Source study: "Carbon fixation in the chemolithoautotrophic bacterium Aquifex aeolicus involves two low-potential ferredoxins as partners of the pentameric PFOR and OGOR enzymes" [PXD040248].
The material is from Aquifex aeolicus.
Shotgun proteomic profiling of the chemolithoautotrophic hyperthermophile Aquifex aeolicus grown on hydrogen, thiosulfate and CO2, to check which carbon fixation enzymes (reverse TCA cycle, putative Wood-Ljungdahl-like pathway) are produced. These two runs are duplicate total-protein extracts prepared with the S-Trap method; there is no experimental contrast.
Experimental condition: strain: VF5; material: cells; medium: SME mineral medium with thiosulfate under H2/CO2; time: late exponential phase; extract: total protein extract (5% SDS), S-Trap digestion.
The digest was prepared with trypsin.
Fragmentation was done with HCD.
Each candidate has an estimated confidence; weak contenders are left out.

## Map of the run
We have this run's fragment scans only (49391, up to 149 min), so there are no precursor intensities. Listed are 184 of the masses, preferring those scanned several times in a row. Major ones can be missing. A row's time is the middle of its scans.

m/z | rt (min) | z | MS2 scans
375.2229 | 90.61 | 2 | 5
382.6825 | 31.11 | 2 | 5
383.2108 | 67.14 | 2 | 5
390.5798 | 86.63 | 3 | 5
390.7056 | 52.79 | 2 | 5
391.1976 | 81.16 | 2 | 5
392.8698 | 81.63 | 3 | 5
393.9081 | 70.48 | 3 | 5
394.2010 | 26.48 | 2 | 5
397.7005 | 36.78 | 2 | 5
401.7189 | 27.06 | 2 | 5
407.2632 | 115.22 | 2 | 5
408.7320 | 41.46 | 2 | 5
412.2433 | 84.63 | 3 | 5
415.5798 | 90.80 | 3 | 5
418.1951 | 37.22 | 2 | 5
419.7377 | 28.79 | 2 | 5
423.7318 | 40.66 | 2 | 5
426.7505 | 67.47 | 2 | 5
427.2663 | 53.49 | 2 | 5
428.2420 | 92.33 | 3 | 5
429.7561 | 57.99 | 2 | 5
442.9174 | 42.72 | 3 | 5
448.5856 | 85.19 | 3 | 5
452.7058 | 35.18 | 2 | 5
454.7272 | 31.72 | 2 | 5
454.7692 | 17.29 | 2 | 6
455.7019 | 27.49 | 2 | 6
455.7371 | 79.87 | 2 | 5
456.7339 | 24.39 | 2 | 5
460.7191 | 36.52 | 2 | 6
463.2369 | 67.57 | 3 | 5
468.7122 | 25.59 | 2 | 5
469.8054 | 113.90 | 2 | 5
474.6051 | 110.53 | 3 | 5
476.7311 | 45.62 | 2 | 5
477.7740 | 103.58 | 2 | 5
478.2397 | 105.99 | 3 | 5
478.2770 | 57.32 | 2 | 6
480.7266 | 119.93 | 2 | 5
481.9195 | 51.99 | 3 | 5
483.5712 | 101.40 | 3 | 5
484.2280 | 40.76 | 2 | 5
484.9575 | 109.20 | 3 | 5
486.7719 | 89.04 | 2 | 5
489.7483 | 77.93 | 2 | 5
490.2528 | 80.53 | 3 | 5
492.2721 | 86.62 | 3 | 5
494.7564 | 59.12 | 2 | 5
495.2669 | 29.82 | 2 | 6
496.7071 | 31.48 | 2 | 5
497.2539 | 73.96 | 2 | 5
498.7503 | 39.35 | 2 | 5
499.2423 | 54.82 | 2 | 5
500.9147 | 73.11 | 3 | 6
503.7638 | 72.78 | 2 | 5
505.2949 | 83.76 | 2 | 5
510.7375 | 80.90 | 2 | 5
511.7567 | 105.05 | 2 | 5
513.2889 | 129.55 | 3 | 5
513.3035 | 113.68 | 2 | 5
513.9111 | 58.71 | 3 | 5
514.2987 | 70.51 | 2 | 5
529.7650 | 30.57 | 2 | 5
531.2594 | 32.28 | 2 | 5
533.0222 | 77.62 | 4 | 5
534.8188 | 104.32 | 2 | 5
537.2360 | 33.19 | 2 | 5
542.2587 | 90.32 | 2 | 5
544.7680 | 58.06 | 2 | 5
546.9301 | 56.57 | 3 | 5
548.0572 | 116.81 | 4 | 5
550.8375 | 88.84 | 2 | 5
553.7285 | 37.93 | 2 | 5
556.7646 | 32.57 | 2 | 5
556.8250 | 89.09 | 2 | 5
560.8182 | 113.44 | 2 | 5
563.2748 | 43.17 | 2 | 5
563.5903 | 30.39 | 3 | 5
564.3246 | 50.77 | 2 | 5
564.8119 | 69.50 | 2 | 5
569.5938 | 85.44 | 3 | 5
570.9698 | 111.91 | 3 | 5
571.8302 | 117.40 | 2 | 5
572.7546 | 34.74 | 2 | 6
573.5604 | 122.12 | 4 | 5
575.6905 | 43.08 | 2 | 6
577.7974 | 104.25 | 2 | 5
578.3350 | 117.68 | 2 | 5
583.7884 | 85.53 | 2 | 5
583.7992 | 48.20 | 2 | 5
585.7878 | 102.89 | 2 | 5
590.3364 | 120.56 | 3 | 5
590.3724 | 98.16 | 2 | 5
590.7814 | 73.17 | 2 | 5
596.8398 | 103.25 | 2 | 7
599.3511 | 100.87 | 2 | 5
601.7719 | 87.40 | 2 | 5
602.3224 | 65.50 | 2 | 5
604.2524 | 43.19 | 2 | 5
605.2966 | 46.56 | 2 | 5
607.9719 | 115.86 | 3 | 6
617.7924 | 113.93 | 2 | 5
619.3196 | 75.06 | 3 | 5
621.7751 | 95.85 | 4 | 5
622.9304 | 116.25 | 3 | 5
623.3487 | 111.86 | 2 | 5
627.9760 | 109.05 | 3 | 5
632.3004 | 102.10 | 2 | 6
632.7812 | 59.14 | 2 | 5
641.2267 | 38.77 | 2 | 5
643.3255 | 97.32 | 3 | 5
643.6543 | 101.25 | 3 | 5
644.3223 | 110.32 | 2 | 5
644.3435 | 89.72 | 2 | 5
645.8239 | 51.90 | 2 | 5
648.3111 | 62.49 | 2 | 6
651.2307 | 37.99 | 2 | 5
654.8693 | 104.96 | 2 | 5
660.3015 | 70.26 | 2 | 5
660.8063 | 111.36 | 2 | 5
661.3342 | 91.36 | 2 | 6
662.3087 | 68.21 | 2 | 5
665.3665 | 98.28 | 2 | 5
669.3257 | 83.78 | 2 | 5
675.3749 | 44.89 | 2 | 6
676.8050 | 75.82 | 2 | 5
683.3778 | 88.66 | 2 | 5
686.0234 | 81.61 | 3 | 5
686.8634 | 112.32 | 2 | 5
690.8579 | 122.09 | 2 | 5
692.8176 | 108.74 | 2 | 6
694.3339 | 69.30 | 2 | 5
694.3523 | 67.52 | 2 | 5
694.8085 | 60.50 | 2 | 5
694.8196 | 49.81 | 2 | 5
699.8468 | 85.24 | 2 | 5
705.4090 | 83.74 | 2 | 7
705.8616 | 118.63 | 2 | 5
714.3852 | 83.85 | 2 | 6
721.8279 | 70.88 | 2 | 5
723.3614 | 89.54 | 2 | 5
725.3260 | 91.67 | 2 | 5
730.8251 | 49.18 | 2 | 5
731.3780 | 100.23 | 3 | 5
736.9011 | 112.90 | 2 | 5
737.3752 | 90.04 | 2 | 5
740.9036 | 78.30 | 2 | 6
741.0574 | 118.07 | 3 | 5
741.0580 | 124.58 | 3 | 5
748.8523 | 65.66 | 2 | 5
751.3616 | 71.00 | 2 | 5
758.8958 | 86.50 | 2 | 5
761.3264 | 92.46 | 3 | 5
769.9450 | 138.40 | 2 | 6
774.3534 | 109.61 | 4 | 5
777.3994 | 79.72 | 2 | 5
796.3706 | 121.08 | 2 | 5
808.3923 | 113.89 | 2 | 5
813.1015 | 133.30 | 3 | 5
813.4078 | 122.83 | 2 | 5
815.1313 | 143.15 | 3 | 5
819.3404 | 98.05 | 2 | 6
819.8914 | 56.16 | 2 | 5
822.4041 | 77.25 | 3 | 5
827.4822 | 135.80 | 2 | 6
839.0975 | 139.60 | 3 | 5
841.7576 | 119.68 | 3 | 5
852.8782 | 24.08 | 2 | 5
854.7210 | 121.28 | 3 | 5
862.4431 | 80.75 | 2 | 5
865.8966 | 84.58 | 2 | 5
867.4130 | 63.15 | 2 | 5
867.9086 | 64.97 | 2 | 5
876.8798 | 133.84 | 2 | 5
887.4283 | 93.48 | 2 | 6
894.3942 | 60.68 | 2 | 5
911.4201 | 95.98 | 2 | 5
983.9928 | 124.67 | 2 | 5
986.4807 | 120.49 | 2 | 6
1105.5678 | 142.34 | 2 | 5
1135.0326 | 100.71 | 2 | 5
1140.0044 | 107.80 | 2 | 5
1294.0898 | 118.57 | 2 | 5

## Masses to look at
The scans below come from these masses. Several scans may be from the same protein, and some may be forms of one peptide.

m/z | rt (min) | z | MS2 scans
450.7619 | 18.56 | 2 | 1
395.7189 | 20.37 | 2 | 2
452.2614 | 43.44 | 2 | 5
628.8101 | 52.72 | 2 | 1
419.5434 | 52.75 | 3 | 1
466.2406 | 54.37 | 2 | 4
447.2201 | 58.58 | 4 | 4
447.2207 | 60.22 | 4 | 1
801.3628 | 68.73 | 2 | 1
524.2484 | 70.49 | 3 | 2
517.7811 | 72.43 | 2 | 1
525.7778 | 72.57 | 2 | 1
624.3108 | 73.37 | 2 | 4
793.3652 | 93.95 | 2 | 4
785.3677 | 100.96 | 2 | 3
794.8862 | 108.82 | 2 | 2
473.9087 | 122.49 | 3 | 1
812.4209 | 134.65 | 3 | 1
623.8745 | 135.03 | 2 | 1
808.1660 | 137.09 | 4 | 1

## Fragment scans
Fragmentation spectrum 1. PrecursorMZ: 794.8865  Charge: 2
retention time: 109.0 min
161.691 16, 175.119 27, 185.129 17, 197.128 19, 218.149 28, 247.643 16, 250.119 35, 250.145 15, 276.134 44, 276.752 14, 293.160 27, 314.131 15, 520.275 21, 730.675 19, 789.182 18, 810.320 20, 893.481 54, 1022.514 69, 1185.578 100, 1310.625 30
What each peak is: 1185.58 is y10, 1022.51 is y9, 276.13 is b3, 218.15 is y2, 185.13 is internal LA
First choice: AGFQYEGQTEFLAK
Reliability: high
From: 4-hydroxythreonine-4-phosphate dehydrogenase (pdxA, O67019)

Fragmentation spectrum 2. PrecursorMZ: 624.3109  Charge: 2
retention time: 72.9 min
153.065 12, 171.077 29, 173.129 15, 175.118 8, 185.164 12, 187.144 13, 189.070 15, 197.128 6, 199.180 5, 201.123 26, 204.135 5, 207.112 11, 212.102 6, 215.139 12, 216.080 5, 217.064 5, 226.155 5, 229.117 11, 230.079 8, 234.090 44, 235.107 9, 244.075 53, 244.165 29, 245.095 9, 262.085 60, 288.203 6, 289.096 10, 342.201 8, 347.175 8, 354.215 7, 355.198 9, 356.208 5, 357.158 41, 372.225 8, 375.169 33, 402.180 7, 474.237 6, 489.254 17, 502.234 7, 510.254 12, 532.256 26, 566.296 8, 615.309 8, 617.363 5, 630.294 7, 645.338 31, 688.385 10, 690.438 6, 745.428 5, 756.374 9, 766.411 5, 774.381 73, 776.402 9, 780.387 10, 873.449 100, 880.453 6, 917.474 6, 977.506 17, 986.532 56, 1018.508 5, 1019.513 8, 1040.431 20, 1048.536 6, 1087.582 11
What each peak is: 873.45 is y7, 774.38 is y6, 262.09 is b2, 986.53 is y8, 244.08 is b2-18, 234.09 is a2, 357.16 is b3-18, 375.17 is b3, 645.34 is y5, 244.17 is y2, 532.26 is y4, 187.14 is internal TI-28, 215.14 is internal TI, 1087.58 is y9, 229.12 is internal VE, 289.10 is internal C[Carbamidomethyl]Q, 355.20 is y3-17, 756.37 is y6-18, 372.23 is y3, 347.18 is a3, 342.20 is internal IVE, 615.31 is p-18^2, 354.22 is y3-18, 502.23 is internal VEIC[Carbamidomethyl], 402.18 is internal IC[Carbamidomethyl]Q, 474.24 is b4, 197.13 is internal TI-18, 226.16 is y2-18
First choice: C[Carbamidomethyl]TIVEIC[Carbamidomethyl]QPK
Reliability: very high
From: DUF302 domain-containing protein (aq_598, O66857)
Further peaks fit a co-eluting peptide: SLAPNSIYQAGK (2+), giving 201.12 is b2, 204.14 is y2, 566.30 is y5, 766.41 is y7, 880.45 is y8, 977.51 is y9, 1048.54 is y10

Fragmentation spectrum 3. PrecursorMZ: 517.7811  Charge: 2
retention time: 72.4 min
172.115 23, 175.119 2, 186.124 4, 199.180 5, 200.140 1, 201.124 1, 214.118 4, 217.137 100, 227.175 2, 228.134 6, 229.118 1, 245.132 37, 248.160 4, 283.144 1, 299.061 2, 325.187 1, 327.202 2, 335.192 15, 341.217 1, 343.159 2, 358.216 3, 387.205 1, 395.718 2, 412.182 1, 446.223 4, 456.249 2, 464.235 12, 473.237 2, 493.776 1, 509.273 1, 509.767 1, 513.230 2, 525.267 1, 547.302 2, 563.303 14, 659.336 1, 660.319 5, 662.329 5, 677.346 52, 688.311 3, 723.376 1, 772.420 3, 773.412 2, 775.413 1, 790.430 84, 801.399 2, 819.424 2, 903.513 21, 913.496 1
What each peak is: 217.14 is a2, 790.43 is y7, 677.35 is y6, 245.13 is b2, 903.51 is y8, 335.19 is y3, 563.30 is y5, 464.24 is y4, 228.13 is internal IN, 199.18 is internal LI-28, 660.32 is y6-17, 446.22 is y4-18, 186.12 is internal NV-28, 248.16 is y2, 214.12 is internal NV, 358.22 is b3, 772.42 is y7-18, 343.16 is internal NVE, 327.20 is internal INV, 227.18 is internal LI, 395.72 is y7^2, 659.34 is y6-18, 387.21 is y7-17^2, 341.22 is internal LIN, 229.12 is internal VE, 200.14 is internal IN-28, 201.12 is internal VE-28
First choice: MLINVESTK
Reliability: very high
From: DUF302 domain-containing protein (aq_598, O66857)

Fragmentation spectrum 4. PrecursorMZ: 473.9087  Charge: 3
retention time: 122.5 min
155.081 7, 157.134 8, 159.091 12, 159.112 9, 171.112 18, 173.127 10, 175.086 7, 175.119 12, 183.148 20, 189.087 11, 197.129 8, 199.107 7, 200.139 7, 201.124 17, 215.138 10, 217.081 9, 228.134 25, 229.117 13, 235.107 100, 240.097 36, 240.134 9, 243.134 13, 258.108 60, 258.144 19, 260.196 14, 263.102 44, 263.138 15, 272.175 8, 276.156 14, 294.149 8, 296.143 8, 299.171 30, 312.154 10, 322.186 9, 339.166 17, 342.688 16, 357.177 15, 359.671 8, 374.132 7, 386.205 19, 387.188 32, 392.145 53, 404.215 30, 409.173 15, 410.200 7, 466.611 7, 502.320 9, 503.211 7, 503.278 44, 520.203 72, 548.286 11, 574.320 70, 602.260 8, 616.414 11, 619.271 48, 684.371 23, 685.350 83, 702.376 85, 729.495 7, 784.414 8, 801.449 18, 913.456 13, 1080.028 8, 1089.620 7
What each peak is: 235.11 is a2, 702.38 is y6, 685.35 is y6-17, 520.20 is b4, 574.32 is y5, 258.11 is internal EQ, 392.15 is b3, 619.27 is b5, 263.10 is b2, 503.28 is y4, 240.10 is internal EQ-18, 387.19 is y3-17, 299.17 is internal VQA, 404.22 is y3, 228.13 is internal QV, 684.37 is y6-18, 386.21 is y3-18, 258.14 is y2-18, 171.11 is internal AV, 801.45 is y7, 339.17 is internal EQV-18, 342.69 is y6-18^2, 357.18 is internal EQV, 276.16 is y2, 784.41 is y7-17, 374.13 is b3-18, 200.14 is internal QV-28
First choice: DFEQVVQAVQEK
Reliability: very high
From: DUF302 domain-containing protein (aq_598, O66857)

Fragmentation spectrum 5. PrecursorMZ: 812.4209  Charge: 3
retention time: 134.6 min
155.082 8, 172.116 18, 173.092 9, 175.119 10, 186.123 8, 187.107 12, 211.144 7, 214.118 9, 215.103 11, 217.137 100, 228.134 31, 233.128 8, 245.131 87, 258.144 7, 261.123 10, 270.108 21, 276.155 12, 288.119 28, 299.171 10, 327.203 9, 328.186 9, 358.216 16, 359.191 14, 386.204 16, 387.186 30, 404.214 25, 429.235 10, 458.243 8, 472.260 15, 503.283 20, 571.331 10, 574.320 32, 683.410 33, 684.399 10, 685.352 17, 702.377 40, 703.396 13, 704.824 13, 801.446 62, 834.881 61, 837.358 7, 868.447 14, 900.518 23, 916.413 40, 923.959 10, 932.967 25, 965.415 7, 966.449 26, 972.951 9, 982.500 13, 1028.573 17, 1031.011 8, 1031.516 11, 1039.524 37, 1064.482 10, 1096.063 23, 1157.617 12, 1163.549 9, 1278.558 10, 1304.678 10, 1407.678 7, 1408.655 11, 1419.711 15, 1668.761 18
Compared with scan 4, this peptide measures about 1015.54 Da heavier. Shared peaks include that scan's y2, y3, y4, y5, y6 and y7. Shifted by that mass: that scan's b3 to 1407.68 (b12 here).
What each peak is: 217.14 is a2, 245.13 is b2, 801.45 is y7, 702.38 is y6, 1039.52 is y18^2, 574.32 is y5, 228.13 is internal IN, 387.19 is y3-17, 404.21 is y3, 932.97 is y16^2, 1096.06 is y19^2, 900.52 is y8, 503.28 is y4, 1028.57 is y9, 685.35 is y6-17, 358.22 is b3, 386.20 is y3-18, 1419.71 is y12, 472.26 is b4, 868.45 is y15^2, 982.50 is y17^2, 276.16 is y2, 1157.62 is y10, 1031.52 is y18-17^2 isotope, 299.17 is internal VQA, 923.96 is y16-18^2, 571.33 is b5, 1304.68 is y11, 327.20 is internal INV, 214.12 is internal NV, 186.12 is internal NV-28, 1031.01 is y18-17^2, 1407.68 is b12, 258.14 is y2-18
First choice: MLINVESTKDFEQVVQAVQEK
Reliability: very high
From: DUF302 domain-containing protein (aq_598, O66857)

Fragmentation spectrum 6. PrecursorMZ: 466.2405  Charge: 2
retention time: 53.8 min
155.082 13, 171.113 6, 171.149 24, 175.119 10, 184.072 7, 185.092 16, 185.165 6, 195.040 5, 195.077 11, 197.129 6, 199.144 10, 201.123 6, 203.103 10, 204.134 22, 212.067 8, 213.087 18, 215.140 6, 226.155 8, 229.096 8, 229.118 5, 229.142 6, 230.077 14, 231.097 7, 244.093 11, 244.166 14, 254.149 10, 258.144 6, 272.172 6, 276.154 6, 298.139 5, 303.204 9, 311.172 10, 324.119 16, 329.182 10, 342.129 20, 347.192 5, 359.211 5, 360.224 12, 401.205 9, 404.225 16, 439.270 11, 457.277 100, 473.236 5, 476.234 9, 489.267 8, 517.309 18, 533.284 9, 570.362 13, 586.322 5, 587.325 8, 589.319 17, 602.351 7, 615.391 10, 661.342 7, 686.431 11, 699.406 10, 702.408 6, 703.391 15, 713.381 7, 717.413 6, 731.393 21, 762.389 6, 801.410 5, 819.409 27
What each peak is: 517.31 is y4, 404.23 is y3, 703.39 is y5, 175.12 is y1, 212.07 is b2-17, 229.10 is b2
First choice: NNWITQR
Reliability: high
From: NADH dehydrogenase I chain G (nuoG, O66748)

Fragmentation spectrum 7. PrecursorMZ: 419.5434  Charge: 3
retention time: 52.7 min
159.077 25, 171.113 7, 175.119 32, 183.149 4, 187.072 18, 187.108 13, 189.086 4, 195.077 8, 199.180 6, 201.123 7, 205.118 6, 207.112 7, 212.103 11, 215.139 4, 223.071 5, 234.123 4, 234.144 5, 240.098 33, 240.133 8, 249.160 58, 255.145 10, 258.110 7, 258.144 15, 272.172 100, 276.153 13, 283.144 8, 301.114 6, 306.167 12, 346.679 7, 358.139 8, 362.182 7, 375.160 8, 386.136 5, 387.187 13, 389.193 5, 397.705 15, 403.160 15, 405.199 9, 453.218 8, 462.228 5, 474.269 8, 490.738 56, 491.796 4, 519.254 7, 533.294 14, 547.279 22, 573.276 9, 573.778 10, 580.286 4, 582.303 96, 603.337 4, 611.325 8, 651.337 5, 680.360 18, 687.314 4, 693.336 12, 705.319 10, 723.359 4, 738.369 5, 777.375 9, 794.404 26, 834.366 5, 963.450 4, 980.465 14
What each peak is: 249.16 is a2, 490.74 is y8^2, 794.40 is y6, 547.28 is y9^2, 680.36 is y5, 397.71 is y6^2, 258.14 is y2-18, 980.47 is y8, 533.29 is y4, 276.15 is y2, 387.19 is y3-18, 777.38 is y6-17, 405.20 is y3, 453.22 is y7-18^2, 519.25 is internal ENFK, 301.11 is internal GEN, 462.23 is y7^2, 389.19 is y6-17^2, 963.45 is b8-18
First choice: YLGENFKEEK
Reliability: very high
From: NADH dehydrogenase I chain G (nuoG, O66748)

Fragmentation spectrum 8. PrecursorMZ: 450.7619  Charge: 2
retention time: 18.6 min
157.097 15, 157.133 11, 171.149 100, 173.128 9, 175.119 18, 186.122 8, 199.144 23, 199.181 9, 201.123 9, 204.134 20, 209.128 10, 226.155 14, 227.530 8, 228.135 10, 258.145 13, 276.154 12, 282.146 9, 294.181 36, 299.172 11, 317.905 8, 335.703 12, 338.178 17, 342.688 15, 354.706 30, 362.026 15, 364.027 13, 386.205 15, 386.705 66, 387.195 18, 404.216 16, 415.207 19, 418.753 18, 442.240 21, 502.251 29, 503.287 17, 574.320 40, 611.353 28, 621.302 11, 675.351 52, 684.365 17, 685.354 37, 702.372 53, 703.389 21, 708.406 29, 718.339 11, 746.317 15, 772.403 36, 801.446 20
Relative to scan 4, the neutral mass is about 519.20 Da lighter. Recurring here: that scan's y2, y3, y4, y5, y6 and y7.
What each peak is: 171.15 is a2, 702.37 is y6, 574.32 is y5, 685.35 is y6-17, 199.14 is b2, 442.24 is p-17^2, 801.45 is y7, 387.20 is y3-17, 684.37 is y6-18, 503.29 is y4, 404.22 is y3, 342.69 is y6-18^2, 386.21 is y3-18, 258.15 is y2-18, 276.15 is y2, 299.17 is internal VQA
First choice: VVQAVQEK
Reliability: very high
From: DUF302 domain-containing protein (aq_598, O66857)

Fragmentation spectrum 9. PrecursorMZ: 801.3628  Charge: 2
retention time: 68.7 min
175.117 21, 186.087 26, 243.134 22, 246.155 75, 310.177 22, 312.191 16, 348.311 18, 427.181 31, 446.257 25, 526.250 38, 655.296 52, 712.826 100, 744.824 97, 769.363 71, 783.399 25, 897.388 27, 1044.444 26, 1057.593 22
What each peak is: 712.83 is y13-64^2, 744.82 is y13^2, 769.36 is p-64^2, 897.39 is y8, 1044.44 is y9, 310.18 is y2
First choice: IPM[Oxidation]SLM[Oxidation]GENEGTYK
Reliability: high
From: NADH dehydrogenase I chain G (nuoG, O66748)

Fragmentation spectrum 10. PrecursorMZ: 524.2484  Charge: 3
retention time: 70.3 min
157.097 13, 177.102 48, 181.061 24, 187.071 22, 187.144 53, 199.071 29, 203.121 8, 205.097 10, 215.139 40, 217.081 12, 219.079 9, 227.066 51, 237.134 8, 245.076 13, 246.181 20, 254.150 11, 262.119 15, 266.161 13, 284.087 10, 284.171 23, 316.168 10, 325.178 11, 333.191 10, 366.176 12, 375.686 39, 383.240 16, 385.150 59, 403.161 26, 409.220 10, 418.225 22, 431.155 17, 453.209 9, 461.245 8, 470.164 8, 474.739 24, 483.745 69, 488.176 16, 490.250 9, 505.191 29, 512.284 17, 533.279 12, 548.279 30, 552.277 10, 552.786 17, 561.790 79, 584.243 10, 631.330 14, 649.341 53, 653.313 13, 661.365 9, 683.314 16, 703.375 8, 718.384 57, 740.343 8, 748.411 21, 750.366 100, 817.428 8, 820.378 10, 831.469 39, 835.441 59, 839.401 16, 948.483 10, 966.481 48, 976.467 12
What each peak is: 561.79 is y10^2, 483.75 is y8^2, 835.44 is y7, 649.34 is y5, 227.07 is b2-18, 177.10 is internal GF-28, 966.48 is y8, 474.74 is y8-18^2, 284.17 is y2, 418.23 is y7^2, 748.41 is y6, 512.28 is y4, 552.79 is y10-18^2, 431.16 is b4-18, 383.24 is y3, 488.18 is b5-18, 262.12 is internal GFG, 631.33 is y5-18, 266.16 is y2-18, 157.10 is internal GV, 245.08 is b2, 533.28 is y9^2, 366.18 is internal VHE, 217.08 is a2, 205.10 is internal GF, 316.17 is y5-18^2, 409.22 is y7-18^2, 284.09 is b3-18, 219.08 is internal MS, 453.21 is internal SVHE, 817.43 is y7-18, 237.13 is internal VH
First choice: EN[Deamidated]GFGVMSVHEVHK
Reliability: high
From: DUF302 domain-containing protein (aq_598, O66857)

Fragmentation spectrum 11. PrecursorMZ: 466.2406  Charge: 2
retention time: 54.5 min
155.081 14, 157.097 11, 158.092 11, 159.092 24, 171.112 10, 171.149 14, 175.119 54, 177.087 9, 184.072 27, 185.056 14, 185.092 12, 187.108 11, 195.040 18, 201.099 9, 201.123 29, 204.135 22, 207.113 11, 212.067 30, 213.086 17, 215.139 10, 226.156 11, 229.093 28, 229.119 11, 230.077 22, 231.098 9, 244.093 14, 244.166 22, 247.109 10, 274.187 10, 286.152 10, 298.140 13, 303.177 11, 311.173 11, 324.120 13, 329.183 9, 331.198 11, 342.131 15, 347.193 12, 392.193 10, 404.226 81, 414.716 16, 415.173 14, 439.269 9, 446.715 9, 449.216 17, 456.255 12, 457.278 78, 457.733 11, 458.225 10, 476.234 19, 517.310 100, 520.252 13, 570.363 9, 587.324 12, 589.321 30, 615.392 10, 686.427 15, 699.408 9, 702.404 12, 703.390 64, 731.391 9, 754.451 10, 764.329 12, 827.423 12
The same precursor as scan 6. Shared peaks include scan 6's b2, y1, y3, y4 and y5.
What each peak is: 517.31 is y4, 404.23 is y3, 703.39 is y5, 175.12 is y1, 212.07 is b2-17, 229.09 is b2, 159.09 is immonium W, 415.17 is b3, 158.09 is y1-17, 303.18 is y2, 286.15 is y2-17, 201.10 is a2
First choice: NNWITQR
Reliability: very high
From: NADH dehydrogenase I chain G (nuoG, O66748)

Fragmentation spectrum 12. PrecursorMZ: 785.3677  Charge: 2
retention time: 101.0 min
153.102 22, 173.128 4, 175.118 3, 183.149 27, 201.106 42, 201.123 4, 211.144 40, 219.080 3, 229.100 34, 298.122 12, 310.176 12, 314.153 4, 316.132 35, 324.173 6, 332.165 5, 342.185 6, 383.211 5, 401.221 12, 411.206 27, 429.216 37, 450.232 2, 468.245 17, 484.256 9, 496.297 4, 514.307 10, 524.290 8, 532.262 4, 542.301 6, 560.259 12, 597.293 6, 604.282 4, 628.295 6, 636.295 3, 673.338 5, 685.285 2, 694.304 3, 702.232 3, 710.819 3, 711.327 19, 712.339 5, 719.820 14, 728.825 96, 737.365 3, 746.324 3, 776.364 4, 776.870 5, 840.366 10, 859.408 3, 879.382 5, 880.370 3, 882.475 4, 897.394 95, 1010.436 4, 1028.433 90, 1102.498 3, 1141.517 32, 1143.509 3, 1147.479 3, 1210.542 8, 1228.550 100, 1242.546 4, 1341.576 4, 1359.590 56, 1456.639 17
Compared with scan 9, this peptide measures about 31.99 Da lighter. The peaks in common include that scan's y2 and y8. Moved by the same mass, divided by the ion's charge: scan 9's y13^2 to 728.83.
What each peak is: 1228.55 is y11, 728.83 is y13^2, 897.39 is y8, 1028.43 is y9, 1359.59 is y12, 201.11 is internal PM-28, 211.14 is b2, 429.22 is b4, 316.13 is internal PMS, 229.10 is internal PM, 1141.52 is y10, 411.21 is b4-18, 183.15 is a2, 711.33 is y6, 1456.64 is y13, 468.25 is y4, 719.82 is y13-18^2, 298.12 is internal PMS-18, 310.18 is y2, 560.26 is internal PMSLM, 401.22 is a4, 514.31 is a5, 840.37 is y7, 524.29 is b5-18, 1210.54 is y11-18, 342.19 is b3, 542.30 is b5, 597.29 is y5, 324.17 is b3-18, 879.38 is y8-18, 776.87 is p-18^2 isotope, 673.34 is b6, 332.17 is internal MSL, 1242.55 is b12-18, 776.36 is p-18^2, 1341.58 is y12-18, 314.15 is internal MSL-18, 201.12 is internal SL, 173.13 is internal SL-28, 1102.50 is b10, 219.08 is internal MS, 859.41 is b8, 880.37 is y8-17, 694.30 is y6-17, 450.23 is y4-18
First choice: IPMSLMGENEGTYK
Reliability: very high
From: NADH dehydrogenase I chain G (nuoG, O66748)

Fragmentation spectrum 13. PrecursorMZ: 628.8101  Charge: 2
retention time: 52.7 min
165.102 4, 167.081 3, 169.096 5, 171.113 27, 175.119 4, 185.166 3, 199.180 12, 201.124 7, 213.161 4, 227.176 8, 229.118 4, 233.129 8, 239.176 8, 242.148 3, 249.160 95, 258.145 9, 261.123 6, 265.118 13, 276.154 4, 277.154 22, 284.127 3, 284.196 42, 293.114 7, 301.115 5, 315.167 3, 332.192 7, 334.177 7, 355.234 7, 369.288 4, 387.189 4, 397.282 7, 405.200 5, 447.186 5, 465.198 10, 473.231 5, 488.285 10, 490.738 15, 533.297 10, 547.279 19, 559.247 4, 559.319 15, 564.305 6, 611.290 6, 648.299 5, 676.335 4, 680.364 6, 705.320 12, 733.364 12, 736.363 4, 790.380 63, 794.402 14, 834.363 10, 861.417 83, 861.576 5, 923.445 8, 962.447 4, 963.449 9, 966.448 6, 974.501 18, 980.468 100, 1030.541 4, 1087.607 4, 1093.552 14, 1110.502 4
The same neutral mass as scan 7, at another charge and at about the same time. Shared peaks include that scan's y2, y3, y4, y5, y6, y8, y8^2 and y9^2.
What each peak is: 980.47 is y8, 249.16 is a2, 277.15 is b2, 547.28 is y9^2, 490.74 is y8^2, 794.40 is y6, 1093.55 is y9, 533.30 is y4, 258.15 is y2-18, 963.45 is b8-18, 923.45 is y7, 334.18 is b3, 680.36 is y5, 405.20 is y3, 301.12 is internal GEN, 1110.50 is b9, 276.15 is y2, 962.45 is y8-18, 559.25 is b5-18, 387.19 is y3-18
First choice: YLGENFKEEK
Reliability: very high
From: NADH dehydrogenase I chain G (nuoG, O66748)
Further peaks fit a co-eluting peptide: AVLIAGGTANNTR (2+), giving 171.11 is b2, 175.12 is y1, 284.20 is b3, 397.28 is b4, 676.34 is y6, 733.36 is y7, 790.38 is y8, 861.42 is y9, 974.50 is y10

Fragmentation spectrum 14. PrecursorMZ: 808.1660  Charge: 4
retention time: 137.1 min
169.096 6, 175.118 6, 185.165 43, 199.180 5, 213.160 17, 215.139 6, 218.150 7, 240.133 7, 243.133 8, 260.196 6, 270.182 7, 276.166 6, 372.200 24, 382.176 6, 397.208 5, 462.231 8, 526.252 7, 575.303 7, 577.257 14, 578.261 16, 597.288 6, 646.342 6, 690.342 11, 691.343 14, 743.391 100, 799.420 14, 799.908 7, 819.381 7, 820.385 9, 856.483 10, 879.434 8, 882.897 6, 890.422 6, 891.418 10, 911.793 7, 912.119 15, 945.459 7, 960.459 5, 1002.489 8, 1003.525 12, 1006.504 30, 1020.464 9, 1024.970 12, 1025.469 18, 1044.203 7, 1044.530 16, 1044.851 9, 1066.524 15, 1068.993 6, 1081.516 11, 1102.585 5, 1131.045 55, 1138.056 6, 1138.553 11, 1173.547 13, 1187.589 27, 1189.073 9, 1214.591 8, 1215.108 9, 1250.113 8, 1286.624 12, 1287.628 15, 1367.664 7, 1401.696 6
What each peak is: 743.39 is y7, 1131.05 is b21^2, 185.17 is a2, 1006.50 is y28^3, 1187.59 is b22^2, 372.20 is y7^2, 213.16 is b2, 1044.53 is y29^3 isotope, 1066.52 is b20^2, 912.12 is y25^3 isotope, 1287.63 is b13-18, 856.48 is y8, 1250.11 is y23^2, 1214.59 is y22^2, 243.13 is internal EL, 879.43 is y24^3, 911.79 is y25^3, 1044.20 is y29^3, 526.25 is internal PAVEE, 218.15 is y2, 945.46 is b18^2, 575.30 is y5, 270.18 is b3, 799.91 is y14^2, 1401.70 is b14-17, 597.29 is internal PAVEEA, 646.34 is y6, 169.10 is internal PA, 215.14 is internal EL-28, 397.21 is internal PAVE
First choice: VLGLNPHAGEMGELGREEIEEIIPAVEEAK
Reliability: very high
From: 4-hydroxythreonine-4-phosphate dehydrogenase (pdxA, O67019)

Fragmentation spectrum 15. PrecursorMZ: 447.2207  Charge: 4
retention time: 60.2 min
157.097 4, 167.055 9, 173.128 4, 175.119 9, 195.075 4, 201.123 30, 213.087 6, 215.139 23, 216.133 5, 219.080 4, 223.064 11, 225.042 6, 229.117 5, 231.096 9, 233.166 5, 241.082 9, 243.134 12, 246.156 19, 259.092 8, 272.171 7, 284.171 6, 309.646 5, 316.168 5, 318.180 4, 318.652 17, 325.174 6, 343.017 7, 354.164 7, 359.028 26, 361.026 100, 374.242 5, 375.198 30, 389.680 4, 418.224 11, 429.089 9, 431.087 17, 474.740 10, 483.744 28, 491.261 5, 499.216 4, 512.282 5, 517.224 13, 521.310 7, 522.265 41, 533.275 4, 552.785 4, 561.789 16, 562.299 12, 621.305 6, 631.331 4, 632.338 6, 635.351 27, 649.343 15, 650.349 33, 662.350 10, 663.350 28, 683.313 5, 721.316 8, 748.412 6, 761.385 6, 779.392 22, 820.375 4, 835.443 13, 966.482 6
Against scan 10, this peptide measures about 215.13 Da heavier. Recurring here: scan 10's y5, y6, y7, y7^2, y8, y8^2, y9^2 and y10^2.
What each peak is: 483.74 is y8^2, 561.79 is y10^2, 649.34 is y5, 835.44 is y7, 517.22 is b5, 418.22 is y7^2, 474.74 is y8-18^2, 721.32 is b7, 284.17 is y2, 966.48 is y8, 325.17 is y5^2, 748.41 is y6, 216.13 is b2, 512.28 is y4, 316.17 is y5-18^2, 820.38 is b8, 631.33 is y5-18, 533.28 is y9^2, 552.79 is y10-18^2, 499.22 is b5-18
First choice: SKEN[Deamidated]GFGVMSVHEVHK
Reliability: high
From: DUF302 domain-containing protein (aq_598, O66857)

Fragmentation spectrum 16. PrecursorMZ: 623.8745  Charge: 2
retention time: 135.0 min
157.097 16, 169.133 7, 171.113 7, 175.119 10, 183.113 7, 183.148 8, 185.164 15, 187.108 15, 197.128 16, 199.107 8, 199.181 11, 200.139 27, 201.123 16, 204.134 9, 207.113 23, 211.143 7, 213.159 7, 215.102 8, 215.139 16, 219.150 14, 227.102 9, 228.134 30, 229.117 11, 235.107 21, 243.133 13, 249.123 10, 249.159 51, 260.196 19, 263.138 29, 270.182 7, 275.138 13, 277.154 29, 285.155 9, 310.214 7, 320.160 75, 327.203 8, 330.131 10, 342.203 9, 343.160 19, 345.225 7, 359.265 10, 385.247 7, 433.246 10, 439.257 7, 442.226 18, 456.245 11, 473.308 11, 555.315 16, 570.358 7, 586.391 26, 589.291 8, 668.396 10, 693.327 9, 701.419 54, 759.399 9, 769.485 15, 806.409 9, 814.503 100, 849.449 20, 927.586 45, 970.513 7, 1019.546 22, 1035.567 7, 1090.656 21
What each peak is: 814.50 is y7, 320.16 is b3, 701.42 is y6, 927.59 is y8, 586.39 is y5, 1090.66 is y9, 343.16 is internal DLN, 260.20 is y2, 157.10 is b2, 456.25 is internal IDLN, 473.31 is y4, 433.25 is b4, 359.27 is y3, 342.20 is internal LID, 327.20 is internal LNV
First choice: GVYLIDLNVLK
Reliability: very high
From: 4-hydroxythreonine-4-phosphate dehydrogenase (pdxA, O67019)
Further peaks fit a co-eluting peptide: NLGLFIEDLGR (2+), giving 175.12 is y1, 228.13 is b2, 285.16 is b3, 345.23 is y3, 589.29 is y5, 849.45 is y7, 1019.55 is y9

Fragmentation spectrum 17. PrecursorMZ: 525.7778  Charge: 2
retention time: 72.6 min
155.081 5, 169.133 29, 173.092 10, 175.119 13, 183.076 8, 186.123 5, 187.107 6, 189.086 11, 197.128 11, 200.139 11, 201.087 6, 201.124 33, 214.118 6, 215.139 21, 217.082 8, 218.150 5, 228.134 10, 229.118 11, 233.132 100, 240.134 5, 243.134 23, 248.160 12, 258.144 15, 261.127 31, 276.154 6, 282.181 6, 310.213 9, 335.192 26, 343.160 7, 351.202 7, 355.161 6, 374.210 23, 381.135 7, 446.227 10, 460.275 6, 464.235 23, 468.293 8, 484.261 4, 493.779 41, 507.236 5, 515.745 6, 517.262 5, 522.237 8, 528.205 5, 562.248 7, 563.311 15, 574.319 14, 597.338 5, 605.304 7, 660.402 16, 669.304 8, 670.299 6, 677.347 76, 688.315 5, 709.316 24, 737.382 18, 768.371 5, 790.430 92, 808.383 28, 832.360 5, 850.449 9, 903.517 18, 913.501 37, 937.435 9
Relative to scan 3, the neutral mass is about 15.99 Da heavier. The peaks in common include that scan's y2, y3, y4, y6, y7 and y8. Moved by the same mass: that scan's b2 to 261.13, b3 to 374.21.
What each peak is: 233.13 is a2, 790.43 is y7, 677.35 is y6, 493.78 is p-64^2, 201.12 is internal VE-28, 261.13 is b2, 335.19 is y3, 374.21 is b3, 464.24 is y4, 903.52 is y8, 248.16 is y2, 197.13 is b2-64, 189.09 is internal ST, 200.14 is internal IN-28, 229.12 is internal VE, 446.23 is y4-18, 228.13 is internal IN, 310.21 is b3-64, 217.08 is internal ES, 343.16 is internal NVE, 214.12 is internal NV, 517.26 is p-17^2, 186.12 is internal NV-28
First choice: M[Oxidation]LINVESTK
Reliability: very high
From: DUF302 domain-containing protein (aq_598, O66857)

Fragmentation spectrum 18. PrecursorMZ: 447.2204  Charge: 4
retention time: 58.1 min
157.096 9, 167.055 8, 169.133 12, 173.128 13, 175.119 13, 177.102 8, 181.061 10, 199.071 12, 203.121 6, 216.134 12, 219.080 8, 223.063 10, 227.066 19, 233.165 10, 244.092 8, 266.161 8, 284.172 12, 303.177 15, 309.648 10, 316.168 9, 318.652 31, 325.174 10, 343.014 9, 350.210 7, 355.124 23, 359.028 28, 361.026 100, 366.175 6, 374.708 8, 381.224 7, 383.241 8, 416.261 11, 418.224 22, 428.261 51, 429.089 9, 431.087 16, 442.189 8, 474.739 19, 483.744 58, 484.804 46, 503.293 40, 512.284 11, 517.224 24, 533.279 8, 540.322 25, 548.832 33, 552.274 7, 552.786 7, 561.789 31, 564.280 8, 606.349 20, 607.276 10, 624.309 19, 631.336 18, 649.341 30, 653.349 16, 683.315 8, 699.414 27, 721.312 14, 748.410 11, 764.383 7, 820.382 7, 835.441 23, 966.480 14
Same precursor as scan 15, but 2 min earlier. The peaks in common include that scan's y5^2, y6, y7, y7^2, y8, y8^2, y9^2 and y10^2.
What each peak is: 483.74 is y8^2, 561.79 is y10^2, 649.34 is y5, 517.22 is b5, 835.44 is y7, 418.22 is y7^2, 474.74 is y8-18^2, 631.34 is y5-18, 721.31 is b7, 966.48 is y8, 284.17 is y2, 216.13 is b2, 512.28 is y4, 748.41 is y6, 325.17 is y5^2, 316.17 is y5-18^2, 266.16 is y2-18, 374.71 is y6^2, 383.24 is y3, 442.19 is b4-18, 533.28 is y9^2, 820.38 is b8, 552.79 is y10-18^2, 366.18 is internal VHE
First choice: SKEN[Deamidated]GFGVMSVHEVHK
Reliability: high
From: DUF302 domain-containing protein (aq_598, O66857)

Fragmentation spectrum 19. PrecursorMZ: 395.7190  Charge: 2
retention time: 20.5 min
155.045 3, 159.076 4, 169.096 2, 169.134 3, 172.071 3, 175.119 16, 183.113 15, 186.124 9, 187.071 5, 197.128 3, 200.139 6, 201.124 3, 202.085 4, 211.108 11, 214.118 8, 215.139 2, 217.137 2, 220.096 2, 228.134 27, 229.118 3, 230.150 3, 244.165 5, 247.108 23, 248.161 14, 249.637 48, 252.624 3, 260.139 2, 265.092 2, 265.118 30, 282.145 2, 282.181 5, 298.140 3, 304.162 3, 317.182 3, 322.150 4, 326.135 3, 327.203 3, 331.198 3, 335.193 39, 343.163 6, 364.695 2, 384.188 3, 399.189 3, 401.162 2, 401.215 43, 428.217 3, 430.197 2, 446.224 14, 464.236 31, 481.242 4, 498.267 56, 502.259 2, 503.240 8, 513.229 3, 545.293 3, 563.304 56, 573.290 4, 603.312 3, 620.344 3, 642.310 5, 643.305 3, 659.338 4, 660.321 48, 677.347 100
Compared with scan 3, this peptide measures about 244.12 Da lighter. Shared peaks include that scan's y2, y3, y4, y5 and y6.
What each peak is: 677.35 is y6, 563.30 is y5, 660.32 is y6-17, 335.19 is y3, 464.24 is y4, 228.13 is b2, 248.16 is y2, 446.22 is y4-18, 211.11 is b2-17, 186.12 is internal NV-28, 214.12 is internal NV, 200.14 is a2, 343.16 is internal NVE, 659.34 is y6-18, 230.15 is y2-18, 229.12 is internal VE, 545.29 is y5-18, 317.18 is y3-18, 201.12 is internal VE-28, 327.20 is b3
First choice: INVESTK
Reliability: very high
From: DUF302 domain-containing protein (aq_598, O66857)

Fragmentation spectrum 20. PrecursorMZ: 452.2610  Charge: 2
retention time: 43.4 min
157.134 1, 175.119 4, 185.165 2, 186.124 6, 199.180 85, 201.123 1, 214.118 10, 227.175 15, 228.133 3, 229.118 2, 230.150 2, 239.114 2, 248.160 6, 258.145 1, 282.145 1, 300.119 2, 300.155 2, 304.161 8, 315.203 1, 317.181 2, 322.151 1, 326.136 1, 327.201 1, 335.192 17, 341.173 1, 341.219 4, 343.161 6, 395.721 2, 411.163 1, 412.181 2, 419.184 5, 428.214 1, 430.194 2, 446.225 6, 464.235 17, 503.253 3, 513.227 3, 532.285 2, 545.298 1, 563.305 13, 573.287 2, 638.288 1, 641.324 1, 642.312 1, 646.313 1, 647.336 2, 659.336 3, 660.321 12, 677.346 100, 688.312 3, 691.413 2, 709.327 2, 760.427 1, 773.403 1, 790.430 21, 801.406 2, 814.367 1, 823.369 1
Relative to scan 19, this peptide measures about 113.08 Da heavier. Shared peaks include that scan's y2, y3, y4, y5 and y6. Moved by the same mass: that scan's b2 to 341.22 (b3 here).
What each peak is: 677.35 is y6, 199.18 is a2, 790.43 is y7, 464.24 is y4, 335.19 is y3, 227.18 is b2, 563.31 is y5, 660.32 is y6-17, 214.12 is internal NV, 186.12 is internal NV-28, 343.16 is internal NVE, 248.16 is y2, 446.23 is y4-18, 341.22 is b3, 659.34 is y6-18, 228.13 is internal IN, 430.19 is internal NVES, 229.12 is internal VE, 395.72 is y7^2, 230.15 is y2-18, 317.18 is y3-18, 201.12 is internal VE-28, 545.30 is y5-18, 773.40 is y7-17, 327.20 is internal INV
First choice: LINVESTK
Reliability: very high
From: DUF302 domain-containing protein (aq_598, O66857)

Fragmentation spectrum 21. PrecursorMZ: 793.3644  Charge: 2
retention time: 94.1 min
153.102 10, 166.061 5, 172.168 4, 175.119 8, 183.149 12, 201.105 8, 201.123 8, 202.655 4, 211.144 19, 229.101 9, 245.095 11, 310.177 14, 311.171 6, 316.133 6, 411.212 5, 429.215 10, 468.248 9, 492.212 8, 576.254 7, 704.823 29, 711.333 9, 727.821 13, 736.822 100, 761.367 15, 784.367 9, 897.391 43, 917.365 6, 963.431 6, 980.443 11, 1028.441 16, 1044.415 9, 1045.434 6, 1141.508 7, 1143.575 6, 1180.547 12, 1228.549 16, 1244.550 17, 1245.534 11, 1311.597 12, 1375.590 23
Compared with scan 9, the neutral mass is about 16.00 Da lighter. The peaks in common include scan 9's y2 and y8. Shifted by that mass, divided by the ion's charge: that scan's y13^2 to 736.82.
What each peak is: 736.82 is y13^2, 897.39 is y8, 704.82 is y13-64^2, 1375.59 is y12, 211.14 is b2, 1244.55 is y11, 761.37 is p-64^2, 310.18 is y2, 727.82 is y13-18^2, 183.15 is a2, 1180.55 is y11-64, 1311.60 is y12-64, 429.22 is b4, 711.33 is y6, 784.37 is p-18^2, 1044.42 is y9, 229.10 is internal PM, 468.25 is y4, 201.11 is internal PM-28, 201.12 is internal SL, 576.25 is internal PMSLM[Oxidation], 316.13 is internal PMS, 411.21 is b4-18
First choice: IPMSLM[Oxidation]GENEGTYK
Reliability: moderate
Competing matches: IPM[Oxidation]SLMGENEGTYK, very low
The site of the modification is ambiguous.
From: NADH dehydrogenase I chain G (nuoG, O66748)

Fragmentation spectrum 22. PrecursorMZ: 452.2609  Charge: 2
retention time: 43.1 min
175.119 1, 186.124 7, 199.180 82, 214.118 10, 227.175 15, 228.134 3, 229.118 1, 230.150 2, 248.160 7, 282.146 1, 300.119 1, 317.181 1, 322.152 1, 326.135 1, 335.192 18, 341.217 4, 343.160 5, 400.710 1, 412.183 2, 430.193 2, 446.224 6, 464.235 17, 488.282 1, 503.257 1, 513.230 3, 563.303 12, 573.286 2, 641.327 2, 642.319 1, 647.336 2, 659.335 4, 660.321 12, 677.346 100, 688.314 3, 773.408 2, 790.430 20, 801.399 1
Same precursor as scan 20 and at about the same time. The peaks in common include scan 20's b2, b3, y2, y3, y4, y5, y6 and y7.
What each peak is: 677.35 is y6, 199.18 is a2, 790.43 is y7, 335.19 is y3, 464.24 is y4, 227.18 is b2, 563.30 is y5, 660.32 is y6-17, 214.12 is internal NV, 186.12 is internal NV-28, 248.16 is y2, 446.22 is y4-18, 343.16 is internal NVE, 659.34 is y6-18, 341.22 is b3, 228.13 is internal IN, 430.19 is internal NVES, 230.15 is y2-18, 773.41 is y7-17, 229.12 is internal VE, 317.18 is y3-18
First choice: LINVESTK
Reliability: very high
From: DUF302 domain-containing protein (aq_598, O66857)

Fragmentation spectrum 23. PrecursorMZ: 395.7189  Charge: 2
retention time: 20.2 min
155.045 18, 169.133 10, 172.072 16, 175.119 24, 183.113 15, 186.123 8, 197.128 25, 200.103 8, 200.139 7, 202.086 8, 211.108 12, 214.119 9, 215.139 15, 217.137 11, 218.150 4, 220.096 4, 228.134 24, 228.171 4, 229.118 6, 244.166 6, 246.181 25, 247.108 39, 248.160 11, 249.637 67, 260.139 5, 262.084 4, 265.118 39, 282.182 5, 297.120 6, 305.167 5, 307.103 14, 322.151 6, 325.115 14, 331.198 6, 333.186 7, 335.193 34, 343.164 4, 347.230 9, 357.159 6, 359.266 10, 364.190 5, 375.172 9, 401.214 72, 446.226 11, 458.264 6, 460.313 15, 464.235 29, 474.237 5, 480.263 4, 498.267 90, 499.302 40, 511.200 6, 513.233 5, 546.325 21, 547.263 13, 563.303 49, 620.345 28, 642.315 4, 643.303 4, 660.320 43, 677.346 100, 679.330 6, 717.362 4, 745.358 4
Same precursor as scan 19 and at about the same time. Shared peaks include scan 19's b2, y2, y3, y4, y5 and y6.
What each peak is: 677.35 is y6, 563.30 is y5, 660.32 is y6-17, 335.19 is y3, 464.24 is y4, 228.13 is b2, 211.11 is b2-17, 248.16 is y2, 446.23 is y4-18, 200.14 is a2, 343.16 is internal NVE
First choice: INVESTK
Reliability: very high
From: DUF302 domain-containing protein (aq_598, O66857)

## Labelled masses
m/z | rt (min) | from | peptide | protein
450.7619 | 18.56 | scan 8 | VVQAVQEK | DUF302 domain-containing protein (O66857)
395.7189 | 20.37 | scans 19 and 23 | INVESTK | DUF302 domain-containing protein (O66857)
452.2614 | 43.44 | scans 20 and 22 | LINVESTK | DUF302 domain-containing protein (O66857)
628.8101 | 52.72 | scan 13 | YLGENFKEEK | nuoG
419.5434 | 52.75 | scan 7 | YLGENFKEEK | nuoG
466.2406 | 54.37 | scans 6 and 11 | NNWITQR | nuoG
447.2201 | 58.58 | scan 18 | SKEN[Deamidated]GFGVMSVHEVHK | DUF302 domain-containing protein (O66857)
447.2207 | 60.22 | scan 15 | SKEN[Deamidated]GFGVMSVHEVHK | DUF302 domain-containing protein (O66857)
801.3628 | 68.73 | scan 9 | IPM[Oxidation]SLM[Oxidation]GENEGTYK | nuoG
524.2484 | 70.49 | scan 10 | EN[Deamidated]GFGVMSVHEVHK | DUF302 domain-containing protein (O66857)
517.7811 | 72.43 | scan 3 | MLINVESTK | DUF302 domain-containing protein (O66857)
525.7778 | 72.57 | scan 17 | M[Oxidation]LINVESTK | DUF302 domain-containing protein (O66857)
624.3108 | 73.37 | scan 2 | C[Carbamidomethyl]TIVEIC[Carbamidomethyl]QPK | DUF302 domain-containing protein (O66857)
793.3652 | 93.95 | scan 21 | IPMSLM[Oxidation]GENEGTYK (site uncertain) | nuoG
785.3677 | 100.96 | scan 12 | IPMSLMGENEGTYK | nuoG
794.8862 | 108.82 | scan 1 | AGFQYEGQTEFLAK | pdxA
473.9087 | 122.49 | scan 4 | DFEQVVQAVQEK | DUF302 domain-containing protein (O66857)
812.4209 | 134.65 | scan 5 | MLINVESTKDFEQVVQAVQEK | DUF302 domain-containing protein (O66857)
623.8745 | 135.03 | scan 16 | GVYLIDLNVLK | pdxA
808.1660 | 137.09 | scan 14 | VLGLNPHAGEMGELGREEIEEIIPAVEEAK | pdxA

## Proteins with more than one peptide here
- Scans 1, 14 and 16: 3 peptides of 4-hydroxythreonine-4-phosphate dehydrogenase (pdxA, O67019). These scans cover residues 68-78, 124-137 and 199-228 of its 320 residues.
- Scans 2, 3, 4, 5, 8, 10, 15, 17, 18, 19, 20, 22 and 23: 9 peptides of DUF302 domain-containing protein (aq_598, O66857). These scans cover residues 4-40 and 53-62 of its 130 residues.
- Scans 6, 7, 9, 11, 12, 13 and 21: 3 peptides of NADH dehydrogenase I chain G (nuoG, O66748). These scans cover residues 536-549, 573-582 and 604-610 of its 632 residues.